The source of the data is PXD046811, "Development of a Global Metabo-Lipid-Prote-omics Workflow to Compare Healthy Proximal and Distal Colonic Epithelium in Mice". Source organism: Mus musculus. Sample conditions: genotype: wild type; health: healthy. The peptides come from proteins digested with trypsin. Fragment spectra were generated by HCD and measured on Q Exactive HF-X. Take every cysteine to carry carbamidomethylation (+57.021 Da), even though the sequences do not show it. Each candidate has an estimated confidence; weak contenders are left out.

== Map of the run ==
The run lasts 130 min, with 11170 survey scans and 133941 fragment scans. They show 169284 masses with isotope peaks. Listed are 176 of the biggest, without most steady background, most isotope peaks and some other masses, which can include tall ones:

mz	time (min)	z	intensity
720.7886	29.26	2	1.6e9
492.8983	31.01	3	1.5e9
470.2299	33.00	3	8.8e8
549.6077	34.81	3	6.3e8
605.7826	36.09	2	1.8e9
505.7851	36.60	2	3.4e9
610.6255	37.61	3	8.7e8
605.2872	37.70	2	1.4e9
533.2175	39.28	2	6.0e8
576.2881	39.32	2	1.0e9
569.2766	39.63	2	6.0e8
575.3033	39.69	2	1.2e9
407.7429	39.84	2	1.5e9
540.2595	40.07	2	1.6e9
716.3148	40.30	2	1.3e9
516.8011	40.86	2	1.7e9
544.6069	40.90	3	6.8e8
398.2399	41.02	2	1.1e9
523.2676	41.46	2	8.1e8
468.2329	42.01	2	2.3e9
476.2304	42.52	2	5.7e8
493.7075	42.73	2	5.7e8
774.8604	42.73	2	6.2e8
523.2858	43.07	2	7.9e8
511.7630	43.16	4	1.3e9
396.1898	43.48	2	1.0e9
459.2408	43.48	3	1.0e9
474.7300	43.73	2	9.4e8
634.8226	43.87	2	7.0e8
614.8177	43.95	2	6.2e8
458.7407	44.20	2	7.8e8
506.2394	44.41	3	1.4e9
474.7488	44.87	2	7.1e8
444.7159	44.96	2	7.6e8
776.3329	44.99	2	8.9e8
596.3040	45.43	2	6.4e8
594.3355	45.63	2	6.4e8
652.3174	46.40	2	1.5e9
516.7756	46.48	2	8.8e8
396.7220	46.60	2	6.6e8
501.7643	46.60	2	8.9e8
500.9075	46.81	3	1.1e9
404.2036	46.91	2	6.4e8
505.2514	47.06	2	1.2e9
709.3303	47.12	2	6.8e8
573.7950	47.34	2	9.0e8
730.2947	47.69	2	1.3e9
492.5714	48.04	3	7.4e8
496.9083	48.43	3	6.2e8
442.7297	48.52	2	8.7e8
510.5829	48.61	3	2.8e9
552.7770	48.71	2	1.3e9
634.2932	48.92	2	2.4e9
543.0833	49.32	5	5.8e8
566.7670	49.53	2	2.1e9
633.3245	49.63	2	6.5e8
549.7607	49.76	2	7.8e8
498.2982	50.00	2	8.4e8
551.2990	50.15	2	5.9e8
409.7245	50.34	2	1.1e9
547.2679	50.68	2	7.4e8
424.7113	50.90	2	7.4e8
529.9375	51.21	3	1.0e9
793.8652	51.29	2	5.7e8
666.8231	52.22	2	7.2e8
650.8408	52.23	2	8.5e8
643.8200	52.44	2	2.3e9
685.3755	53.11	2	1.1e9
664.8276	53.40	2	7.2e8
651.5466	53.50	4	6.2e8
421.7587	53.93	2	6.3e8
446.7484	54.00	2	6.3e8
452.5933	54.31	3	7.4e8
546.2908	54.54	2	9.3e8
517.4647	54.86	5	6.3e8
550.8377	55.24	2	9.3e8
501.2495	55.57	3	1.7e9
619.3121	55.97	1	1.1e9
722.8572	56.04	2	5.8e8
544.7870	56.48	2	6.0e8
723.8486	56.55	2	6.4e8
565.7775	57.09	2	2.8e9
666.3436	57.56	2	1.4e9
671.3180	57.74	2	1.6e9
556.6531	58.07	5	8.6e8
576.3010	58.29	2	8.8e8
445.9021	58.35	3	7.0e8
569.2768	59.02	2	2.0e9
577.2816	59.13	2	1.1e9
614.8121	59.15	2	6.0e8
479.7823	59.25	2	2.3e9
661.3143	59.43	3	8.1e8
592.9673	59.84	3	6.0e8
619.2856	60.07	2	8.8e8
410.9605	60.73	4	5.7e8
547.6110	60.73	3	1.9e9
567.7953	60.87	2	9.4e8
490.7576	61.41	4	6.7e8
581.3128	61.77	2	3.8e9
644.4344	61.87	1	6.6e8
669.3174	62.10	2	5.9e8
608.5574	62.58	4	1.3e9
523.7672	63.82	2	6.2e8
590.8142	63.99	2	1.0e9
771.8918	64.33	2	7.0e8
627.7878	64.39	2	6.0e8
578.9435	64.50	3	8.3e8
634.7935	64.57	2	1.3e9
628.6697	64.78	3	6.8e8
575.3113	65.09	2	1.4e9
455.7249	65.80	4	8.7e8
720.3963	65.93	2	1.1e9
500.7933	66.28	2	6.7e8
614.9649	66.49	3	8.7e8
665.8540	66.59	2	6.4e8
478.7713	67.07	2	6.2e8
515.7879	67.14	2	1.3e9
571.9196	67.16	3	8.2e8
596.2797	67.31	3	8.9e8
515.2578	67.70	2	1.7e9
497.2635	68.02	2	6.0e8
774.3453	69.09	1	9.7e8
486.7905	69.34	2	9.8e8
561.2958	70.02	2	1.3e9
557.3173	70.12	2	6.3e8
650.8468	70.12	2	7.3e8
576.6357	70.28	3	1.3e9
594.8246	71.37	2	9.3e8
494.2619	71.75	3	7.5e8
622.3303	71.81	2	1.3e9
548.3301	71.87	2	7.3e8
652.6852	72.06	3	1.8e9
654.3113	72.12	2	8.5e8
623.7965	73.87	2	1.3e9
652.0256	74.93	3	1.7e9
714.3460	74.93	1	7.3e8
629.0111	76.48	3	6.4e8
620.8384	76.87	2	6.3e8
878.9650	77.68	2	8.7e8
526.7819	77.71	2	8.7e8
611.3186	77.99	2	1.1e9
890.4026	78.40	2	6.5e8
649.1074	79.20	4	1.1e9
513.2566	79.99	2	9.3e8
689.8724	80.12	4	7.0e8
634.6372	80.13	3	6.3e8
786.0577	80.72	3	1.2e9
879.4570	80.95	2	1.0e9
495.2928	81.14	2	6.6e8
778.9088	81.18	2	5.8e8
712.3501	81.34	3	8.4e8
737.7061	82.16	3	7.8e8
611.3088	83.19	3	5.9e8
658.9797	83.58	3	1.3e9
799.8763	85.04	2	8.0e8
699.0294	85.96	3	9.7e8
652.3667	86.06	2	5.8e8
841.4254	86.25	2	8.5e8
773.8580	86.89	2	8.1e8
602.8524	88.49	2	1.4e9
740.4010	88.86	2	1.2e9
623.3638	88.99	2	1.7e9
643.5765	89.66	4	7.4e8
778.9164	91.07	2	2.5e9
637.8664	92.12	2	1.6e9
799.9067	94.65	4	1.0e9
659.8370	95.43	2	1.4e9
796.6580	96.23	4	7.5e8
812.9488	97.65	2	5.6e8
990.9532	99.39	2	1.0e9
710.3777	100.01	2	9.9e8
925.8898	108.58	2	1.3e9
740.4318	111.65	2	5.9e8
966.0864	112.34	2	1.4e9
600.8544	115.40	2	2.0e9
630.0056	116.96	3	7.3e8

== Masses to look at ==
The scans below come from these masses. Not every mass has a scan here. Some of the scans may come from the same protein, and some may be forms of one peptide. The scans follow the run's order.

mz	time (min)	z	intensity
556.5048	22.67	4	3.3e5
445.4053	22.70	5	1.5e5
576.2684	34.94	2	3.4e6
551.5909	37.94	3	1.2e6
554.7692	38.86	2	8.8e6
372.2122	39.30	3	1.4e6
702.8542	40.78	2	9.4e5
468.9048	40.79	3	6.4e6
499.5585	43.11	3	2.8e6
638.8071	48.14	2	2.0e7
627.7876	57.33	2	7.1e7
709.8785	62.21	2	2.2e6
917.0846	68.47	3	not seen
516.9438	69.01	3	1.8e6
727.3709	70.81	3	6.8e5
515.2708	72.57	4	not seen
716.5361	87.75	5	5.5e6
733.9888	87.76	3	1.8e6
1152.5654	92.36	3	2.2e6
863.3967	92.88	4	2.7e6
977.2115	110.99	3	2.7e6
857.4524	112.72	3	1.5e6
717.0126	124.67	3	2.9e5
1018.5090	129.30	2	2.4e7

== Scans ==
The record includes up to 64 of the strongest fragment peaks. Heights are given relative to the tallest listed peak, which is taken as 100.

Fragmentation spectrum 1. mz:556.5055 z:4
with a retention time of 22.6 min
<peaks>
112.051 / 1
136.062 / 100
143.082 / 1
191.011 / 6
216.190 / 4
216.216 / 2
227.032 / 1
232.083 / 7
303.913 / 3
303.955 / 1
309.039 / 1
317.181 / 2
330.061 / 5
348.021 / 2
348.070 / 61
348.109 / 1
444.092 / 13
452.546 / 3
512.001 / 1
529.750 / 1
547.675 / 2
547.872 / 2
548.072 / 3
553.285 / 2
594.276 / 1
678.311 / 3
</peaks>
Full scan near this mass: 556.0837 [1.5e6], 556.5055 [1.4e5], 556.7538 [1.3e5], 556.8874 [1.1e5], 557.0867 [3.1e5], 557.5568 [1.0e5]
What each peak is: y10^2 (529.750); y11^2 +E (594.276); y13^2 +PA (678.311); y13^3 (452.546)
Leading candidate: KDEHESAAPAEGEGGSDRQPR
Posterior probability: 60%

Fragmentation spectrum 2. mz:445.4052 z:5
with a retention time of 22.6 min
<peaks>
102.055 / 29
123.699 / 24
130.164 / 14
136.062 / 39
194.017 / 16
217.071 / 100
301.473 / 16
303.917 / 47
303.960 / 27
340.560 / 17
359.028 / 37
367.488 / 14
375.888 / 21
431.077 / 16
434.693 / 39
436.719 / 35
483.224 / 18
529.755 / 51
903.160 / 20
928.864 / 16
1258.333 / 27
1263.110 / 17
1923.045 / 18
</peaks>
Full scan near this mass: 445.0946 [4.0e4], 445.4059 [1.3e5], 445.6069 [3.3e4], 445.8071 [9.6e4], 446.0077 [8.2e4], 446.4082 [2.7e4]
What each peak is: y8^2 (436.719); y10^2 +GE (529.755); b8^2 (434.693); b9^2 +P (483.224); imm. E (102.055)
Leading candidate: KDEHESAAPAEGEGGSDRQPR
Posterior probability: 60%

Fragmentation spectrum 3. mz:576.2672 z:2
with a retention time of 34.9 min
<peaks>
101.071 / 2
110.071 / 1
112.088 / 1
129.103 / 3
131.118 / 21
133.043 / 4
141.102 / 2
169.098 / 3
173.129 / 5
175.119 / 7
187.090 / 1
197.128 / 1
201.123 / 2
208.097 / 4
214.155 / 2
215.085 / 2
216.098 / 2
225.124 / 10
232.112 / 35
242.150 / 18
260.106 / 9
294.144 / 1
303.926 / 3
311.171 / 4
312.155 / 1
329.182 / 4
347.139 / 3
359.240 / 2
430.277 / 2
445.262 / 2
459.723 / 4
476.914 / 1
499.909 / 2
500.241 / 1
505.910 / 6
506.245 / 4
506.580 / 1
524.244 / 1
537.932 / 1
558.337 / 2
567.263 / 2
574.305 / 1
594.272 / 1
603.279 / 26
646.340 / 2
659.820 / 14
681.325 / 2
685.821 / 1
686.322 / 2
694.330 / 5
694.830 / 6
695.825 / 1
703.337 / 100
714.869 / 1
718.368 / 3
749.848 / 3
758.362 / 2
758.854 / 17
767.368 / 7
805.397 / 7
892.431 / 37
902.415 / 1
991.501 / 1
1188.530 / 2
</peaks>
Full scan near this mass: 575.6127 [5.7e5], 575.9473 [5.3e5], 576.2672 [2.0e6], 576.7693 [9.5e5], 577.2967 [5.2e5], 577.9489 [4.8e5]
What each peak is: y1 +R (175.119); y3 +AL (359.240); y4 +A (430.277); y5 +Q (558.337); y6 +C (718.368); y7 +S (805.397); y8 +S (892.431); y9 +V (991.501); b2 +CV (260.106); b3 +S (347.139); a1 (133.043); a2 (232.112); precursor-18^2 (567.263); imm. Q (101.071); imm. R-17 (112.088)
Leading candidate: CVSSCQAALR
Posterior probability: 99%

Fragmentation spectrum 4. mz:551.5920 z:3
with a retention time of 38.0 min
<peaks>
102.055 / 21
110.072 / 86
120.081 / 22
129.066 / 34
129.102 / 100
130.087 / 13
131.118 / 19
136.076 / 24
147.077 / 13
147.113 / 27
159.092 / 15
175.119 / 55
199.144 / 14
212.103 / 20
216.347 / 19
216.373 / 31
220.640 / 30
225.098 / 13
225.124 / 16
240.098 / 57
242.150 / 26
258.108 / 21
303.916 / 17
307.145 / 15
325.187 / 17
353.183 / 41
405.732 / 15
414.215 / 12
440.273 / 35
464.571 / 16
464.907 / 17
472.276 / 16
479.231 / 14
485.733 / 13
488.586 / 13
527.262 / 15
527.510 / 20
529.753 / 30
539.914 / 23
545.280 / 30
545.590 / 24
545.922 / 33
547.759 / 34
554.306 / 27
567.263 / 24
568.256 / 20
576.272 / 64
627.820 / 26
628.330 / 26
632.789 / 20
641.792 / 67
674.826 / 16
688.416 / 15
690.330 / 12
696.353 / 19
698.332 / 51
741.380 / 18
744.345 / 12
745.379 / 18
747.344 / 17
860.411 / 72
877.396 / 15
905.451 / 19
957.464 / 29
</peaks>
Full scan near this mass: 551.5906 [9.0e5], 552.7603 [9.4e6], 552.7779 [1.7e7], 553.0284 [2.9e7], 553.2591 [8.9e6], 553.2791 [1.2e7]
What each peak is: y1 +R (175.119); y3 +HK (440.273); y3^2 (220.640); y5 +WD (741.380); y7^2 +SE (479.231); y8^2 +H (547.759); y9^2 +G (576.272); y10^2 +M (641.792); y11^2 +L (698.332); b2 +EQ (258.108); y9-18^2 (567.263); y10-18^2 (632.789); b2-18 (240.098); b3-18 (353.183); a1 (102.055); precursor-18^3 (545.590); precursor-17^3 (545.922); int. HS (225.098); int. QL (242.150); imm. H (110.072); imm. W (159.092)
Leading candidate: EQLMGHSEWDHKR
Posterior probability: 99%

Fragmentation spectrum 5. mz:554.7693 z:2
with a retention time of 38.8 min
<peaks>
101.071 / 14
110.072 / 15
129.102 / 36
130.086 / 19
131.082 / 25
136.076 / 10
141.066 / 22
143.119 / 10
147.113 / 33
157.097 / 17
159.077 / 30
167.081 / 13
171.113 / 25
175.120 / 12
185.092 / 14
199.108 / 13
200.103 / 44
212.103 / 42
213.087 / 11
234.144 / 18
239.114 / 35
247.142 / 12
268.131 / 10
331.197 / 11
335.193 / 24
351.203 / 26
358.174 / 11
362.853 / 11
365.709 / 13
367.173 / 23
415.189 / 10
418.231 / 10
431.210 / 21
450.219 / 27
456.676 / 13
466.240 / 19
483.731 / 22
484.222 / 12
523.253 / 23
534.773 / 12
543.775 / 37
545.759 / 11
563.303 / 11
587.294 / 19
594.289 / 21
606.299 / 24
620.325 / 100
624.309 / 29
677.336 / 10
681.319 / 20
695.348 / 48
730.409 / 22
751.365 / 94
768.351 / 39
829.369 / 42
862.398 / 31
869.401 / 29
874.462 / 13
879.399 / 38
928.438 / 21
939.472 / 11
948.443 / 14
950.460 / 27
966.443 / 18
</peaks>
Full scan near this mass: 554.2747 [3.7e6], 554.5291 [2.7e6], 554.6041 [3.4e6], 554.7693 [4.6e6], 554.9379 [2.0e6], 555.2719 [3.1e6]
What each peak is: y1 +K (147.113); y2 +S (234.144); y3 +T (335.193); y4 +D (450.219); y5 +I (563.303); y6 +G (620.325); y7 +M (751.365); y9 +AQ (950.460); b2 +GT (159.077); b4 +AQ (358.174); y1-18 (129.102); y1-17 (130.086); y8-17 (862.398); y8-18^2 (431.210); b2-18 (141.066); b3-18 (212.103); a2 (131.082); precursor-18^2 (545.759); imm. Q (101.071)
Leading candidate: GTAQMGIDTSK
Posterior probability: 99%
Probable second peptide in the scan: SPERTEEVLSPDGSPSKSPSK, charge 4, m/z 554.28; its peaks: b2 (185.092); y3 (331.197); y4 (418.231); y7 (730.409); b7 (829.369); y9 (874.462); b8 (928.438)

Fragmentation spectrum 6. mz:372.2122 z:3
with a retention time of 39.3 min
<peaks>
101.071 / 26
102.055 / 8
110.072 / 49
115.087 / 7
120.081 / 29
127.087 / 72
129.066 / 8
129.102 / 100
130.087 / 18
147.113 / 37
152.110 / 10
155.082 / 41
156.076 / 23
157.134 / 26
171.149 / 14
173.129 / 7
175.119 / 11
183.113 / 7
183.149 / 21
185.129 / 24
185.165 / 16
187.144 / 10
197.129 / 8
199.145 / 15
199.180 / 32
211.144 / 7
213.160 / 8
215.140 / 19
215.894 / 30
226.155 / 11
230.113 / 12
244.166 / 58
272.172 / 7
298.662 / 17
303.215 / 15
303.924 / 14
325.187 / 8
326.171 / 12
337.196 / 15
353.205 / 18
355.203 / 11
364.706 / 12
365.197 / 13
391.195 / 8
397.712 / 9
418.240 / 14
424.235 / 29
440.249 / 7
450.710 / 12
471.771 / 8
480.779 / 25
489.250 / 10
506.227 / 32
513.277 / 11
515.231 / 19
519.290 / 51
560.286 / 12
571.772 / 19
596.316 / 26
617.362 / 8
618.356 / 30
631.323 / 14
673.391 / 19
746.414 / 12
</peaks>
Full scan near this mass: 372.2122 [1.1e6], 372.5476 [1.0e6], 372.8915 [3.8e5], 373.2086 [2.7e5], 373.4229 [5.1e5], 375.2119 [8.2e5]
What each peak is: y1 +K (147.113); y2 +R (303.215); y2^2 (152.110); y3 +D (418.240); y4 +T (519.290); y5 +V (618.356); y6 +Q (746.414); y7^2 +T (424.235); y8^2 +L (480.779); y9^3 +P (353.205); b2 +GP (155.082); y1-18 (129.102); y1-17 (130.087); y6-18^2 (364.706); y6-17^2 (365.197); y8-18^2 (471.771); a2 (127.087); int. PLTQ (440.249); imm. Q (101.071)
Leading candidate: GPLTQVTDRK
Posterior probability: 99%

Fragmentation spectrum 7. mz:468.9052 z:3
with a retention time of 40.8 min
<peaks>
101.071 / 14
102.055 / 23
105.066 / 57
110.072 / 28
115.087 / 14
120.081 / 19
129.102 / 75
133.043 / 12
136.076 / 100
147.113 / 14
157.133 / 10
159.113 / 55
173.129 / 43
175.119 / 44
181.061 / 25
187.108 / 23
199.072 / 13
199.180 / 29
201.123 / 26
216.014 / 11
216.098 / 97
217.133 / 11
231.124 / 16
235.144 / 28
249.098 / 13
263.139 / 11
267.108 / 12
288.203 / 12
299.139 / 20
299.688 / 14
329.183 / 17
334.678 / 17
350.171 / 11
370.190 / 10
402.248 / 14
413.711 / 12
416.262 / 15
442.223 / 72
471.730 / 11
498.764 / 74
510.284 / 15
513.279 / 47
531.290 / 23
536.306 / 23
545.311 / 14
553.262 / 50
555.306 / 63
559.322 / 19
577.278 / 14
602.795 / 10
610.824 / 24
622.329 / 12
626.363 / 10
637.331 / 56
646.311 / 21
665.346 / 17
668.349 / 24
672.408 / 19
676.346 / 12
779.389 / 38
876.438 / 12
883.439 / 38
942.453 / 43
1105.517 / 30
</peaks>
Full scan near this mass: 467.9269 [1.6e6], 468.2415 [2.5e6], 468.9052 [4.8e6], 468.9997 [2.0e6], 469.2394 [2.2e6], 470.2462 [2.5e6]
What each peak is: y1 +K (147.113); y5 (536.306); y6 +E (665.346); y7 +N (779.389); y8 +Y (942.453); y8^2 (471.730); y9 +Y (1105.517); y9^2 (553.262); y10^2 +V (602.795); y11^2 +S (646.311); b2 +IS (201.123); y1-18 (129.102); a2 (173.129); int. SVY (350.171); imm. E (102.055); imm. Y (136.076)
Leading candidate: ISVYYNESSSKK
Posterior probability: 99%
Probable second peptide in the scan: LRQDLQDKTTEEQLR, charge 4, m/z 469.00; its peaks: y1 (175.119); y2 (288.203); y3 (416.262); b4 (513.279); b5 (626.363); y7 (876.438)

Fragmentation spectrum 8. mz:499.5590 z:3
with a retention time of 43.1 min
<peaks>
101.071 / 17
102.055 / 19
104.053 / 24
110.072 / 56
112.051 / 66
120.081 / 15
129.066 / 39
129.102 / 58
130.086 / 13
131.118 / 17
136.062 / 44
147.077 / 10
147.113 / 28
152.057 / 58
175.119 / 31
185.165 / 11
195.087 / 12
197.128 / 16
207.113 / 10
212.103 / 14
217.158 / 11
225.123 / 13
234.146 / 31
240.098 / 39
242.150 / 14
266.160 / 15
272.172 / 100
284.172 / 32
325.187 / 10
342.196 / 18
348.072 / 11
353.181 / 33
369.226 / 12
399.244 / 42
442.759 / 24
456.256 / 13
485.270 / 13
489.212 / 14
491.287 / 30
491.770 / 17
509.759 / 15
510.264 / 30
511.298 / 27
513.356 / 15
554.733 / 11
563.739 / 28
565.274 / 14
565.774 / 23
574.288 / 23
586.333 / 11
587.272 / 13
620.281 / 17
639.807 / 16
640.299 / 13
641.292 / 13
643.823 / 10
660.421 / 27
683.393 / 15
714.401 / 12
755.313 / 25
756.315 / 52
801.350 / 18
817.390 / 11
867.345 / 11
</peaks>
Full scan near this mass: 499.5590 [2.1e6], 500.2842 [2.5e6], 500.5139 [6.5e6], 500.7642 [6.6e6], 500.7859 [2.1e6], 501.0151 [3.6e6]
Compared with scan 4, this peptide measures about 156.10 Da lighter. Shifted by that mass, divided by the ion's charge: that scan's y3 to 284.172 (y2 here), y10^2 to 563.739 (y9^2 here), y11^2 to 620.281 (y10^2 here).
What each peak is: y1 +K (147.113); y2 +H (284.172); y6 (801.350); y9^2 +MGH (563.739); y10^2 +L (620.281); y1-18 (129.102); y1-17 (130.086); y2-18 (266.160); y8-18^2 (489.212); y9-18^2 (554.733); b2-18 (240.098); b3-18 (353.181); a1 (102.055); imm. Q (101.071); imm. M (104.053); imm. H (110.072)
Leading candidate: EQLMGHSEWDHK
Posterior probability: 90%

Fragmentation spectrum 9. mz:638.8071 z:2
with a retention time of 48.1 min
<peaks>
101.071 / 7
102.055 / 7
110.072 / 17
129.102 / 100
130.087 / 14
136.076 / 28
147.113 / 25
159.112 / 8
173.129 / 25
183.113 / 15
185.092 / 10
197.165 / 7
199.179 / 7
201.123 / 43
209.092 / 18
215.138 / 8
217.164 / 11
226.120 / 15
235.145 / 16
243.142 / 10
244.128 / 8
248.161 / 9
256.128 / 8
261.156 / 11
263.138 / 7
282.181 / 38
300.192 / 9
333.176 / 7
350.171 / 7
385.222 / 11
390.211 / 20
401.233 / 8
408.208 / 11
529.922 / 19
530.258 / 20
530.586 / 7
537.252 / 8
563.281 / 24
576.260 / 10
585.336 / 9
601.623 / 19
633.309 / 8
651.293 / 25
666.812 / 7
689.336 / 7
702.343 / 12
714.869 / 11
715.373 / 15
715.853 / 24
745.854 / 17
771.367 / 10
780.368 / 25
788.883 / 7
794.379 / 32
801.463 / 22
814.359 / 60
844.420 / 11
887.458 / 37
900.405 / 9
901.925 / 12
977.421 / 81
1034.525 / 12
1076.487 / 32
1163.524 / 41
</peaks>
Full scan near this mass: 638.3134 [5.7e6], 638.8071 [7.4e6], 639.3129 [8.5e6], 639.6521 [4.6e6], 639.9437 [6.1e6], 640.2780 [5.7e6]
Against scan 7, this peptide measures about 128.09 Da lighter. Shared peaks include scan 7's b2 and y1. Moved by the same mass: scan 7's y5 to 408.208 (y4 here), y6 to 537.252 (y5 here), y7 to 651.293 (y6 here), y8 to 814.359 (y7 here), y9 to 977.421 (y8 here).
What each peak is: y1 +K (147.113); y4 +SSS (408.208); y5 +E (537.252); y6 +N (651.293); y7 +Y (814.359); y8 +Y (977.421); y9 +V (1076.487); y10 +S (1163.524); b2 +IS (201.123); b3 +V (300.192); y1-18 (129.102); y1-17 (130.087); b2-18 (183.113); b3-18 (282.181); a2 (173.129); int. SVY (350.171); imm. E (102.055); imm. Y (136.076)
Leading candidate: ISVYYNESSSK
Posterior probability: 99%

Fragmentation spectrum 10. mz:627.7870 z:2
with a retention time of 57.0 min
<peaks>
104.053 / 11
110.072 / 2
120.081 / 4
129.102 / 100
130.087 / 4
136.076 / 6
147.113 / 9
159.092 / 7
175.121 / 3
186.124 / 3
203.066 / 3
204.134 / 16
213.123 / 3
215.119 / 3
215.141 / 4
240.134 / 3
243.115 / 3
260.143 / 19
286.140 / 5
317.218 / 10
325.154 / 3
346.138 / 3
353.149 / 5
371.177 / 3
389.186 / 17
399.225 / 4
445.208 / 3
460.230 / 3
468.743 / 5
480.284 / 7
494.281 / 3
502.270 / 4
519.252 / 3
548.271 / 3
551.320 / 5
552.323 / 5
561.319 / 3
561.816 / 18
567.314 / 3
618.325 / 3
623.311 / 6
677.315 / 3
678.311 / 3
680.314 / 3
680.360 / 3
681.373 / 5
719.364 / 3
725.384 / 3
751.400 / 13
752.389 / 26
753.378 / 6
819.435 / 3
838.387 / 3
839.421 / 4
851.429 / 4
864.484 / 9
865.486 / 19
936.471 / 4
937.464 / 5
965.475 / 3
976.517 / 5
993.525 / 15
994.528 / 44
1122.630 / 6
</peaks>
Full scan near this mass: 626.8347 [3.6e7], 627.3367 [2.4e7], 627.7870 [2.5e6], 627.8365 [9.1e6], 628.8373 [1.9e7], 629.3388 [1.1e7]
What each peak is: y1 +R (175.121); y4 +AFT (494.281); y5 +E (623.311); y7 +VE (851.429); y8 +N (965.475); b2 +DS (203.066); imm. F (120.081)
Leading candidate: DSSNVEEAFTR
Posterior probability: 90%
Probable second peptide in the scan: MKEIAEAYLGK, charge 2, m/z 626.84; its peaks: y1 (147.113); y2 (204.134); b2 (260.143); y3 (317.218); b3 (389.186); y4 (480.284); b4 (502.270); y5 (551.320); y6 (680.360); y7 (751.400); y8 (864.484); y9 (993.525)

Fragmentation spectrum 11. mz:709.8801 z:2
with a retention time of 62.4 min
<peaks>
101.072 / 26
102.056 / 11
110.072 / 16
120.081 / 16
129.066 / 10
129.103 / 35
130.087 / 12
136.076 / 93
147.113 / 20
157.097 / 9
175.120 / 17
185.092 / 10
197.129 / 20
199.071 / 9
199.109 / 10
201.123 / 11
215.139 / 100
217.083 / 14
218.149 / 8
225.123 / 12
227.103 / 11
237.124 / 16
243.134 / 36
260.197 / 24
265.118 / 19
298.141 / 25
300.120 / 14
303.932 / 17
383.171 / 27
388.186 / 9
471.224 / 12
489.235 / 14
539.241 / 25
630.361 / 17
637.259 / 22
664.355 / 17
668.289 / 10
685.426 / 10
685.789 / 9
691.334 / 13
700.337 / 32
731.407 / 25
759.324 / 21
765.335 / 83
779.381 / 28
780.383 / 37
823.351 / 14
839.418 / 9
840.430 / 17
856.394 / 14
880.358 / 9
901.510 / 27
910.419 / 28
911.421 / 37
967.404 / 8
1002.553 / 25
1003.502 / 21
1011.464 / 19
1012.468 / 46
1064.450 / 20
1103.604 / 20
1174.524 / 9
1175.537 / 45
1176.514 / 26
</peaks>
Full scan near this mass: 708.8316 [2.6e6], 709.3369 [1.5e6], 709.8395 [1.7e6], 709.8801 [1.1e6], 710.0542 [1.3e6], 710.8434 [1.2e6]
What each peak is: y1 +K (147.113); y2 +A (218.149); y7 (630.361); y8 +T (731.407); y10 +GL (901.510); y11 +T (1002.553); y12 +T (1103.604); b2 +DT (217.083); y1-18 (129.103); y1-17 (130.087); y2-17 (201.123); b2-18 (199.071); b3-18 (298.141)
Leading candidate: DTVTTGLTGAANVAK
Posterior probability: 90%
Probable second peptide in the scan: EIYTMDSTTDIK, charge 2, m/z 708.83; its peaks: b2 (243.134); y2 (260.197); y6 (664.355); y7 (779.381); y8 (910.419); y9 (1011.464); y10 (1174.524)

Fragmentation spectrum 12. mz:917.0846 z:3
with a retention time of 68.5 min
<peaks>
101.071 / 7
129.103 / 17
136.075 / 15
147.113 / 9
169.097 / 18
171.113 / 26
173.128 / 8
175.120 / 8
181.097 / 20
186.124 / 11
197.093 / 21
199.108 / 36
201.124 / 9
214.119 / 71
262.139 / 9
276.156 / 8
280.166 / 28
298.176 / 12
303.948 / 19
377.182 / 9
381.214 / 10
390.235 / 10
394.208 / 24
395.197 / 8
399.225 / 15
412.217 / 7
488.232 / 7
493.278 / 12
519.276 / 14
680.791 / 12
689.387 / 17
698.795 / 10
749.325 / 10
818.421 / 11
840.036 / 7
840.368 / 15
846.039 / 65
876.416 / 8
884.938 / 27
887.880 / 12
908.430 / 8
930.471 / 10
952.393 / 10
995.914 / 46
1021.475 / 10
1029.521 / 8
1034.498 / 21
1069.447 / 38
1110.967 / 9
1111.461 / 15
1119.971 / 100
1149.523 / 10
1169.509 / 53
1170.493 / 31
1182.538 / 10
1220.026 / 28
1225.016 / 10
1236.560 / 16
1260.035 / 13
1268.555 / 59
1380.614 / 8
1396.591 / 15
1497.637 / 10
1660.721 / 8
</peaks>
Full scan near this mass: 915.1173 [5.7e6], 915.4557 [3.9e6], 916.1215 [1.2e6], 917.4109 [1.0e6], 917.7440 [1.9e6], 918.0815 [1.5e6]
What each peak is: y1 +K (147.113); y2 +D (262.139); y3 +K (390.235); y4 +E (519.276); y6 +GL (689.387); y7 +E (818.421); y9 +SE (1034.498); y10 +D (1149.523); y11 +S (1236.560); y12 +C (1396.591); y12^2 (698.795); y13 +T (1497.637); y13^2 (749.325); y14 +Y (1660.721); y15^2 +N (887.880); y16^2 +E (952.393); y17^2 +S (995.914); y18^2 +F (1069.447); y19^2 +T (1119.971); y20^2 +V (1169.509); y21^2 +T (1220.026); y22^2 +P (1268.555); y22^3 (846.039); b2 +VN (214.119); b4 +PT (412.217); y1-18 (129.103); y19-18^2 (1110.967); y19-17^2 (1111.461); y22-17^2 (1260.035); b2-17 (197.093); b4-18 (394.208); b4-17 (395.197); b5-18 (493.278); a2 (186.124); int. GL (171.113); int. TV-28 (173.128); int. PT-18 (181.097); int. PT (199.108); int. TV (201.124); int. PTV-18 (280.166); int. PTV (298.176); int. PTVT (399.225); imm. Y (136.075)
Leading candidate: VNPTVTFSENYTCSDSEEGLEKDK
Posterior probability: 90%

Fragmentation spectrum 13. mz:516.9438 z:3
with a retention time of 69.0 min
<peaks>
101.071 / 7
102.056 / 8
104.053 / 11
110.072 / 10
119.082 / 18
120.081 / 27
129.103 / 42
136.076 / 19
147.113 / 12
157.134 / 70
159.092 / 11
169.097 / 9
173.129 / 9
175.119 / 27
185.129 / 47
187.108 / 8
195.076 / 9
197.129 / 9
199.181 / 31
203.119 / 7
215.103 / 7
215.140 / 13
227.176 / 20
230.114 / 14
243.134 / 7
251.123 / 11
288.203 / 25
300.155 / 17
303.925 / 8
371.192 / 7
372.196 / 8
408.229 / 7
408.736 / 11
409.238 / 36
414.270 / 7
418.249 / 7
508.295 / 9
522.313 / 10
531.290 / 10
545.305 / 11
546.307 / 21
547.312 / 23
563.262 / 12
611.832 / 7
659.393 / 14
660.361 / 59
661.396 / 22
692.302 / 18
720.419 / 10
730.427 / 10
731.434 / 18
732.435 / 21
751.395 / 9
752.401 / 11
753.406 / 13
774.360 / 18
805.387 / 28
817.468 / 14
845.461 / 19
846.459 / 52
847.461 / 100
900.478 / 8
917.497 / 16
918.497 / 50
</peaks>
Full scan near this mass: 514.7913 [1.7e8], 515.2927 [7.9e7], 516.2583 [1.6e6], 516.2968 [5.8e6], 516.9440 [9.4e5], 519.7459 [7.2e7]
What each peak is: y1 +R (175.119); y11^2 (611.832); y12^2 +P (660.361); b2 +TQ (230.114); y4-18^2 (243.134); imm. Q (101.071); imm. F (120.081)
Leading candidate: TQPALLSTFSGDRR
Posterior probability: 35%

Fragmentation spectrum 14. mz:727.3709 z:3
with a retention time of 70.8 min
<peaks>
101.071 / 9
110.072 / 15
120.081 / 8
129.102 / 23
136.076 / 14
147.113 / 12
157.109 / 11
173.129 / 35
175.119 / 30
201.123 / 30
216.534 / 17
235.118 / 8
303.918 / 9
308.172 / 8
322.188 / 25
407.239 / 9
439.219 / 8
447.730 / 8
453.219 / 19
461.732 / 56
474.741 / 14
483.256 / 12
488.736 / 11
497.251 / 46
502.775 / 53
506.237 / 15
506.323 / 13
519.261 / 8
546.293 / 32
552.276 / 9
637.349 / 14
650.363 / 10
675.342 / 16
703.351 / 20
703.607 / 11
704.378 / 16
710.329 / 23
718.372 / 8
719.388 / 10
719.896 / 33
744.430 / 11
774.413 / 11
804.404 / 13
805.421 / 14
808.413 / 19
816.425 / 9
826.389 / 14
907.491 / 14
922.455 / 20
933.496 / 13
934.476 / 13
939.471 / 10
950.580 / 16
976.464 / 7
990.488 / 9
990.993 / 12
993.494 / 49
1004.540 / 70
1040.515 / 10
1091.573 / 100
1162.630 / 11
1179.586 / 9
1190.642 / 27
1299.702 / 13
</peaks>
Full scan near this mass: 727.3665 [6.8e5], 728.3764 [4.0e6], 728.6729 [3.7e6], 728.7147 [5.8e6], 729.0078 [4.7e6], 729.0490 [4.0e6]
What each peak is: y1 +K (147.113); y7 (704.378); y8 +T (805.421); y10 +GA (933.496); y16^2 (804.404); y20^2 (990.488); b2 +TV (201.123); y1-18 (129.102); a2 (173.129); y20^2+i (990.993)
Leading candidate: TVLTGTKDTVCAGATGAINMAK
Posterior probability: 90%

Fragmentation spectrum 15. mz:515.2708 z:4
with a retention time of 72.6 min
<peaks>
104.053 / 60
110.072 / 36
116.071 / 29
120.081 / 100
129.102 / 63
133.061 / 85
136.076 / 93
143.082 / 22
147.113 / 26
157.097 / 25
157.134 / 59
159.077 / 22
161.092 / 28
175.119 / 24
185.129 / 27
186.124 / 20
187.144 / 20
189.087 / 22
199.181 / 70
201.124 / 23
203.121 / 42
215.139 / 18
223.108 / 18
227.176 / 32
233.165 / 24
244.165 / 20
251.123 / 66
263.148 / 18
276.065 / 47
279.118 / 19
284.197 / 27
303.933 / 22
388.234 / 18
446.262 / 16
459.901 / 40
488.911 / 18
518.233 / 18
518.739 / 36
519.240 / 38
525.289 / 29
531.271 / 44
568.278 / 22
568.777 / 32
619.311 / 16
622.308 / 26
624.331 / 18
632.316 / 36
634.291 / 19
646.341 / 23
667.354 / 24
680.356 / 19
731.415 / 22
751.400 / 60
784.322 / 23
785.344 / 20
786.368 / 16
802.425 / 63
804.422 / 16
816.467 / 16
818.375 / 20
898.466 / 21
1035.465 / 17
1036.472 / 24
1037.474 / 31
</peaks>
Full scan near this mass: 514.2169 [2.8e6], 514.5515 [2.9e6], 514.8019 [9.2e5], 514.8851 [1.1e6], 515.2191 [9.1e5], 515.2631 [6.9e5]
What each peak is: nothing assigned
Leading candidate: no reliable match

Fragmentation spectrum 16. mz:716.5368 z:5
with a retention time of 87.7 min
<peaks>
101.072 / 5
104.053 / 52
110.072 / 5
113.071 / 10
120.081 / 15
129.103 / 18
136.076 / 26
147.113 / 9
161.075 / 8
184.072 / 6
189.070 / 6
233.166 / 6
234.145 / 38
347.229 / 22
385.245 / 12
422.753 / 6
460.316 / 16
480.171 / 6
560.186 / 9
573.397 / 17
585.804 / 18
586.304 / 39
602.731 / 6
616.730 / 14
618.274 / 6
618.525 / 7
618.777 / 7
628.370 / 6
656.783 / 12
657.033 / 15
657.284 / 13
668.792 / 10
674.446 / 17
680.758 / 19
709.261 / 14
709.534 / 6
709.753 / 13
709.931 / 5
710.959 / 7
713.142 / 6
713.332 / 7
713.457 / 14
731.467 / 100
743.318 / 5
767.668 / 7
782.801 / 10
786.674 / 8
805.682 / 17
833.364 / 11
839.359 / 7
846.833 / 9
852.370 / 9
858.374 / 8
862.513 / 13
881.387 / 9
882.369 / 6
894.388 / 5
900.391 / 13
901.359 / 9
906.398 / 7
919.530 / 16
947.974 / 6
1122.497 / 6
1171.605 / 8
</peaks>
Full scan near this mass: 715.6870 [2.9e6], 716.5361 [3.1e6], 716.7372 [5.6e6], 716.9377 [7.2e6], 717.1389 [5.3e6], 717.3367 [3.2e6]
What each peak is: y1 +K (147.113); y2 +S (234.145); y3 +I (347.229); y4 +L (460.316); y5 +L (573.397); y6 +T (674.446); y7 +G (731.467); y8 +M (862.513); y9 +G (919.530); b7^2 (480.171); b8^2 +C (560.186); b9^2 +L (616.730); b10^2 +Q (680.758); b12^2 +GF (782.801); b13^2 +Q (846.833); b17^3 (710.959); b19^3 +LG (767.668); b20^3 +G (786.674); b21^3 +G (805.682); b22^3 +T (839.359); b23^3 +G (858.374); y1-18 (129.103); y7-18 (713.457); y8-18^2 (422.753); int. GM-28 (161.075); int. GM (189.070); int. GTLL (385.245); imm. Q (101.072); imm. M (104.053); imm. H (110.072); imm. F (120.081)
Leading candidate: KECEHCDCLQGFQLTHSLGGGTGSGMGTLLISK
Posterior probability: 99%

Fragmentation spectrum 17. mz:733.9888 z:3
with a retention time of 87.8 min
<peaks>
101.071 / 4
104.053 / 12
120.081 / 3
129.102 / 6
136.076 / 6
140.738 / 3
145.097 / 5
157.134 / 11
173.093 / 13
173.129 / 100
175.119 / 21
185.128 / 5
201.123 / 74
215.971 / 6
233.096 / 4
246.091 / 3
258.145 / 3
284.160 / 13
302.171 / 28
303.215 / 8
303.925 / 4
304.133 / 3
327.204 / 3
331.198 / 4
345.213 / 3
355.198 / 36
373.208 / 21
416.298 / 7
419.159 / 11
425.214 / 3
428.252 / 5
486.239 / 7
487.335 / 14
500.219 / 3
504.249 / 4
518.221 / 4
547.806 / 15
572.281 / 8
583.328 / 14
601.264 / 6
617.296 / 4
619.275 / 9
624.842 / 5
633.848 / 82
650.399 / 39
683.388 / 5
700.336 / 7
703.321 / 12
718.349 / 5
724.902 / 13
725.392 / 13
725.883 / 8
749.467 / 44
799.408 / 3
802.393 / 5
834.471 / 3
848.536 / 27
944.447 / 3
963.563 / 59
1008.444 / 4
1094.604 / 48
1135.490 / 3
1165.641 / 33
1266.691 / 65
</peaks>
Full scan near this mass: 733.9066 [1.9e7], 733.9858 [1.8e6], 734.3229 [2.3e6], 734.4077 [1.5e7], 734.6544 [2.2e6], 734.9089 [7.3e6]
What each peak is: y1 +R (175.119); y3 +SY (425.214); y4 +F (572.281); y5 +M (703.321); y6 +V (802.393); y9 +SDM (1135.490); a2 (233.096); imm. M (104.053); imm. F (120.081); imm. Y (136.076)
Leading candidate: EMTDPSHAPVSDMVMFSYR
Posterior probability: 90%
Probable second peptide in the scan: TVTAMDVVYALKR, charge 2, m/z 733.91; its peaks: b2 (201.123); b3 (302.171); y2 (303.215); b4 (373.208); y3 (416.298); y4 (487.335); b5 (504.249); b6 (619.275); y5 (650.399); b7 (718.349); y6 (749.467); y7 (848.536); y8 (963.563); y9 (1094.604); y10 (1165.641); y11 (1266.691)

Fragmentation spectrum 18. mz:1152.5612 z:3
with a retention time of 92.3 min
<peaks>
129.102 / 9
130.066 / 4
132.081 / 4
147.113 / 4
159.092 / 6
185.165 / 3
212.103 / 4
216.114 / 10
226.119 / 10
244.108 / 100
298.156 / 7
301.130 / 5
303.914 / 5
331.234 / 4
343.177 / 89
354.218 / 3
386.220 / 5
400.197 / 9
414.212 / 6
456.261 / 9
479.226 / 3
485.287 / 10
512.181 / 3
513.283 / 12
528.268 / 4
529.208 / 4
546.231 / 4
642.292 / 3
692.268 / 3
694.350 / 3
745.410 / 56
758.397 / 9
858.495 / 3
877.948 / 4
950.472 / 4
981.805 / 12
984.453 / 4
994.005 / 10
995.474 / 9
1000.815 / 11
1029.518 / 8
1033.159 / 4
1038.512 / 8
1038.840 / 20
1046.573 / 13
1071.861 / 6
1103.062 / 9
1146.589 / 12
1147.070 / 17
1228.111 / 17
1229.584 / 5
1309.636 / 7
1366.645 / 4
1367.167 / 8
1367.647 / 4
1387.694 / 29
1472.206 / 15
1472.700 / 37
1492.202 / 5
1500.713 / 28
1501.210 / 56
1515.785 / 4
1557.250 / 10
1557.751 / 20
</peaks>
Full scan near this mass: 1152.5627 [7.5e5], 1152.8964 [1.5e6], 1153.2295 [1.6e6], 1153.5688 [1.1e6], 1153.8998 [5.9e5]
What each peak is: y1 +K (147.113); y3 +LA (331.234); y7 (745.410); y8 +I (858.495); y10 +ST (1046.573); y13 +PED (1387.694); y13^2 (694.350); y14 +K (1515.785); y14^2 (758.397); y18^2 (994.005); y19^2 +A (1029.518); y20^2 +F (1103.062); y22^2 +YS (1228.111); y23^2 +Y (1309.636); y24^2 +N (1366.645); y26^2 +PN (1472.206); y27^2 +G (1500.713); y28^2 +L (1557.250); y28^3 (1038.512); b2 +GW (244.108); b3 +V (343.177); b4 +L (456.261); b5 +G (513.283); y1-18 (129.102); y16-17^2 (877.948); y27-17^2 (1492.202); b9-17 (984.453); a2 (216.114); a5 (485.287); int. PN (212.103); int. PSTEL (528.268); imm. W (159.092); y28^3+i (1038.840); y26^2+i (1472.700); y27^2+i (1501.210); y28^2+i (1557.751)
Leading candidate: GWVLGPNNYYSFASQQQKPEDSTIPSTELAK
Posterior probability: 99%

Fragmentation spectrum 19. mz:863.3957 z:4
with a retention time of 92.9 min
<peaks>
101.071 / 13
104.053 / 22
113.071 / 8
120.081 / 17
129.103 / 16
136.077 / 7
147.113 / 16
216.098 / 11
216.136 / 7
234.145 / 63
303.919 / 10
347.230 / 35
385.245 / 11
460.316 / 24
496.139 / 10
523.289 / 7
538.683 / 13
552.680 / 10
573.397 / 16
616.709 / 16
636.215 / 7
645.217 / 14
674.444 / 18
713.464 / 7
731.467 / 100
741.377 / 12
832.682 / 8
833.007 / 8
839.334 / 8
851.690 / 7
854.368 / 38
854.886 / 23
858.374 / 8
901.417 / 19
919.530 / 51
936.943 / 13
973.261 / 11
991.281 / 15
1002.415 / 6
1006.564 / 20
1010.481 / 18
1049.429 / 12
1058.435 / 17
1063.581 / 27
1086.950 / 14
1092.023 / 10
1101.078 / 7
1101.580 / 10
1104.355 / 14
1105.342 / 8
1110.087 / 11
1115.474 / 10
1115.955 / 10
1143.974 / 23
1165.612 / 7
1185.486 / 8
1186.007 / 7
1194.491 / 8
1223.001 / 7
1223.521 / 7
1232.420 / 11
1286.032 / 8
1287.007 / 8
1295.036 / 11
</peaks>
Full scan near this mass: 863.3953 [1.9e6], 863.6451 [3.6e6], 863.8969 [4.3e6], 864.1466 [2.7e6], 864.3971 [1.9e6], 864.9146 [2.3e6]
Against scan 16, this peptide measures about 128.09 Da lighter. The peaks in common include scan 16's y1, y2, y3, y4, y5, y6, y7 and y9. Moved by the same mass, divided by the ion's charge: scan 16's b8^2 to 496.139 (b7^2 here), b9^2 to 552.680 (b8^2 here), b10^2 to 616.709 (b9^2 here).
What each peak is: y1 +K (147.113); y2 +S (234.145); y3 +I (347.230); y4 +L (460.316); y5 +L (573.397); y6 +T (674.444); y7 +G (731.467); y9 +GM (919.530); y10 +S (1006.564); y11 +G (1063.581); y23^2 (1110.087); b7 (991.281); b7^2 (496.139); b8 +L (1104.355); b8^2 (552.680); b9 +Q (1232.420); b9^2 (616.709); b10^2 +G (645.217); b13^2 +FQL (839.334); b17^2 (1058.435); b18^2 +G (1086.950); b19^2 +G (1115.474); b20^2 +G (1143.974); b21^2 +T (1194.491); b22^2 +G (1223.001); b24^2 +SG (1295.036); y1-18 (129.103); y2-18 (216.136); y7-18 (713.464); y11-18^2 (523.289); y23-18^2 (1101.078); y23-17^2 (1101.580); y24-17^2 (1165.612); b7-18 (973.261); b10-18^2 (636.215); b17-18^2 (1049.429); b21-18^2 (1185.486); b24-18^2 (1286.032); int. GGT (216.098); int. GTLL (385.245); imm. Q (101.071); imm. M (104.053); imm. F (120.081)
Leading candidate: ECEHCDCLQGFQLTHSLGGGTGSGMGTLLISK
Posterior probability: 99%

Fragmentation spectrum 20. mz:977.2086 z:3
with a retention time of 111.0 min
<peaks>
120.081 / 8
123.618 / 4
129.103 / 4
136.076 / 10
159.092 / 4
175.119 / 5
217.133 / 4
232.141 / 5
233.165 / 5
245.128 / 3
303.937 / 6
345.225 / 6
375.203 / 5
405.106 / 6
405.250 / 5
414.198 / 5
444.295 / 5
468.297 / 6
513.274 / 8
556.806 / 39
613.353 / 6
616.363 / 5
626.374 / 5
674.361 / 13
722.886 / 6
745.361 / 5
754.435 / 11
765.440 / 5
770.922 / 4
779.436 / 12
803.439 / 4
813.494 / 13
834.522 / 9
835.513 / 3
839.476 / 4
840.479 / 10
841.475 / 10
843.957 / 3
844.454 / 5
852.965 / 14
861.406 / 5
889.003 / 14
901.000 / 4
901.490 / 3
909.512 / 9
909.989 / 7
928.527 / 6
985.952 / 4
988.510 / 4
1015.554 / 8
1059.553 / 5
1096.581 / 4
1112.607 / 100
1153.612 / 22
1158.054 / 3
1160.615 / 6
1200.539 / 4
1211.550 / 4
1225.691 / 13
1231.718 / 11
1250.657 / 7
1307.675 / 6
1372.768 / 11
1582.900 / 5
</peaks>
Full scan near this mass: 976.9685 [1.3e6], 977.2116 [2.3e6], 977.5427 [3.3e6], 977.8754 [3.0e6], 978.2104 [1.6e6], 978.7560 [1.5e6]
What each peak is: y1 +R (175.119); y2 +G (232.141); y3 +L (345.225); y4 +V (444.295); y8 (813.494); y9 +D (928.527); y10 +S (1015.554); y11 +P (1112.607); y11^2 (556.806); y12 +L (1225.691); y12^2 (613.353); y13 +F (1372.768); y15 +PI (1582.900); y16^2 +P (840.479); y17^2 +P (889.003); b5 (626.374); b6 +Q (754.435); b7 +S (841.475); b10 +PTG (1096.581); b11 +G (1153.612); b12 +P (1250.657); b13^2 +P (674.361); b14^2 +P (722.886); b15^2 +I (779.436); b16^2 +F (852.965); b17^2 +L (909.512); b15-17^2 (770.922); b16-18^2 (843.957); b16-17^2 (844.454); b17-17^2 (901.000); int. PPPI (405.250); int. QSPT (414.198); imm. F (120.081); imm. W (159.092)
Leading candidate: GRLWLQSPTGGPPPIFLPSDGQALVLGR
Posterior probability: 99%
Probable second peptide in the scan: DECLQFTANALALAMER, charge 2, m/z 976.96; its peaks: b3 (405.106); y7 (803.439); y11 (1160.615); y12 (1307.675)

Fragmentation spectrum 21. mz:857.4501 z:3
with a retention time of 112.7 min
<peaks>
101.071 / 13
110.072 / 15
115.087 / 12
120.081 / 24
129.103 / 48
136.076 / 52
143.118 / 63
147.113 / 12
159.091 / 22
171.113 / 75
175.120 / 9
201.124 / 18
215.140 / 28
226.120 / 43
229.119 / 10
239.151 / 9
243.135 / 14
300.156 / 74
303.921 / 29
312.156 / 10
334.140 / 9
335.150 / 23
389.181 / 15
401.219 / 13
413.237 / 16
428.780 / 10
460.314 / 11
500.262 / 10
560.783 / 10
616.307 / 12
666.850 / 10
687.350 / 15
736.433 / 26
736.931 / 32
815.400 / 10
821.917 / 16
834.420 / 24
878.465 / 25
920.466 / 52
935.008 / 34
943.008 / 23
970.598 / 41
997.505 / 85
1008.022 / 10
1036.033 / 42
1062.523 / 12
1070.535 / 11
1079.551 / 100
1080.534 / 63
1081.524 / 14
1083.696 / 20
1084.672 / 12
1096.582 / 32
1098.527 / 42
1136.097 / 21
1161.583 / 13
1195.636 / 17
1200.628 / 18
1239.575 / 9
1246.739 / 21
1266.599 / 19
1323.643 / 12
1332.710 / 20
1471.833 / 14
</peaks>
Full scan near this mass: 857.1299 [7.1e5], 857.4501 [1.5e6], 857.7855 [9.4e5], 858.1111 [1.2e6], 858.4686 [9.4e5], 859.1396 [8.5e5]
What each peak is: y1 +R (175.120); y9 (997.505); y10 +V (1096.582); y11 +V (1195.636); y12 +H (1332.710); y12^2 (666.850); y18^2 (943.008); y20^2 +GE (1036.033); y21^2 +S (1079.551); y22^2 +I (1136.097); y23^2 +E (1200.628); b2 +AV (171.113); b3 +E (300.156); b4 +I (413.237); b5 +S (500.262); y21-18^2 (1070.535); a2 (143.118); int. IS (201.124); int. EI-28 (215.140); int. VE (229.119); int. EI (243.135); imm. H (110.072); imm. F (120.081)
Leading candidate: AVEISGEGDPLGIHVVPFFSSLSGR
Posterior probability: 90%

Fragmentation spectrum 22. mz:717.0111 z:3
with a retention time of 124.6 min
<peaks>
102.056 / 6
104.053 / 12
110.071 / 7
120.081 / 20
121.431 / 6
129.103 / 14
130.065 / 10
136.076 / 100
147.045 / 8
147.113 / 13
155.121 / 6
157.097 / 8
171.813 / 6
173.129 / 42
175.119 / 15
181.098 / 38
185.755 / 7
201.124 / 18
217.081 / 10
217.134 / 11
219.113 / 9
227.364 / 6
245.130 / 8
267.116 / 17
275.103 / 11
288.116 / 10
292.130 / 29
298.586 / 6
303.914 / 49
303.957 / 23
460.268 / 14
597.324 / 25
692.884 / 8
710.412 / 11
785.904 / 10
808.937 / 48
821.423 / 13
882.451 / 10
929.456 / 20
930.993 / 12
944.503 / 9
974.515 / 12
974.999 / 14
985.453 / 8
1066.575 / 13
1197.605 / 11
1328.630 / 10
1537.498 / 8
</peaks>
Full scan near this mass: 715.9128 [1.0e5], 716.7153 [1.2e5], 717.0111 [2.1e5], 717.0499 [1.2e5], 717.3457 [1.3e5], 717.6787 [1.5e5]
What each peak is: y1 +R (175.119); y3 +WV (460.268); y4 +H (597.324); y5 +I (710.412); y8 +DQI (1066.575); y9 +M (1197.605); y12^2 +IEM (785.904); y13^2 +A (821.423); y15^2 +SE (929.456); b2 +YQ (292.130); b2-17 (275.103); imm. E (102.056); imm. M (104.053); imm. H (110.071); imm. Y (136.076)
Leading candidate: YQSEAIEMMDQIIHWVR
Posterior probability: 99%

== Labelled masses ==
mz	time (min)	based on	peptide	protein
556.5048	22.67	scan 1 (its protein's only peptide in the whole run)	KDEHESAAPAEGEGGSDRQPR (uncertain)	Terf2, if the peptide is right (rests on one peptide)
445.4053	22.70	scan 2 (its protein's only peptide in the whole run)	KDEHESAAPAEGEGGSDRQPR (uncertain)	Terf2, if the peptide is right (rests on one peptide)
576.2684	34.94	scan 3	CVSSCQAALR	Pnkp
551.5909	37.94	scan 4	EQLMGHSEWDHKR	Pde3a
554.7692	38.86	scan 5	GTAQMGIDTSK	Plin4
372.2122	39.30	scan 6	GPLTQVTDRK	Pnkp
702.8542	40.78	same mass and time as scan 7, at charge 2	ISVYYNESSSKK	Tubb6
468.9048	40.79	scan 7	ISVYYNESSSKK	Tubb6
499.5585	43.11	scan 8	EQLMGHSEWDHK	Pde3a
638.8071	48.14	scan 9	ISVYYNESSSK	Tubb6
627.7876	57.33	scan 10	DSSNVEEAFTR	Rab43
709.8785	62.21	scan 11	DTVTTGLTGAANVAK	Plin4
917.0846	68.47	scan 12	VNPTVTFSENYTCSDSEEGLEKDK	Pde3a
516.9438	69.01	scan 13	TQPALLSTFSGDRR (only a guess)	Gpld1, if the peptide is right
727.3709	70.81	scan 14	TVLTGTKDTVCAGATGAINMAK	a variant or close relative of Plin4
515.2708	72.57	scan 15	unknown	-
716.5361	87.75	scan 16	KECEHCDCLQGFQLTHSLGGGTGSGMGTLLISK	Tubb6
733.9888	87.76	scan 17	EMTDPSHAPVSDMVMFSYR	Pnkp
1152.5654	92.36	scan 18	GWVLGPNNYYSFASQQQKPEDSTIPSTELAK	Psmd8
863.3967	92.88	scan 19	ECEHCDCLQGFQLTHSLGGGTGSGMGTLLISK	Tubb6
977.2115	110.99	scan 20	GRLWLQSPTGGPPPIFLPSDGQALVLGR	Pnkp
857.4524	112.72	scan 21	AVEISGEGDPLGIHVVPFFSSLSGR	Pard3b
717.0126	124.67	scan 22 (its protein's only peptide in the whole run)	YQSEAIEMMDQIIHWVR	Renbp (rests on one peptide)
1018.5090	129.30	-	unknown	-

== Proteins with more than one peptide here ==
- Scans 3, 6, 17 and 20: 4 peptides of Bifunctional polynucleotide phosphatase/kinase (Pnkp, Q9JLV6). These scans cover residues 8-45, 404-413 and 464-482 of its 522 residues.
- Scans 4, 8 and 12: 3 peptides of cGMP-inhibited 3',5'-cyclic phosphodiesterase 3A (Pde3a, Q9Z0X4). These scans cover residues 317-329 and 392-415 of its 1141 residues.
- Scans 5, 11 and 14: 3 peptides of Perilipin-4 (Plin4, O88492) or of its close relatives.
- Scans 7, 9, 16 and 19: 4 peptides of Tubulin beta-6 chain (Tubb6, Q922F4). These scans cover residues 47-58 and 122-154 of its 447 residues.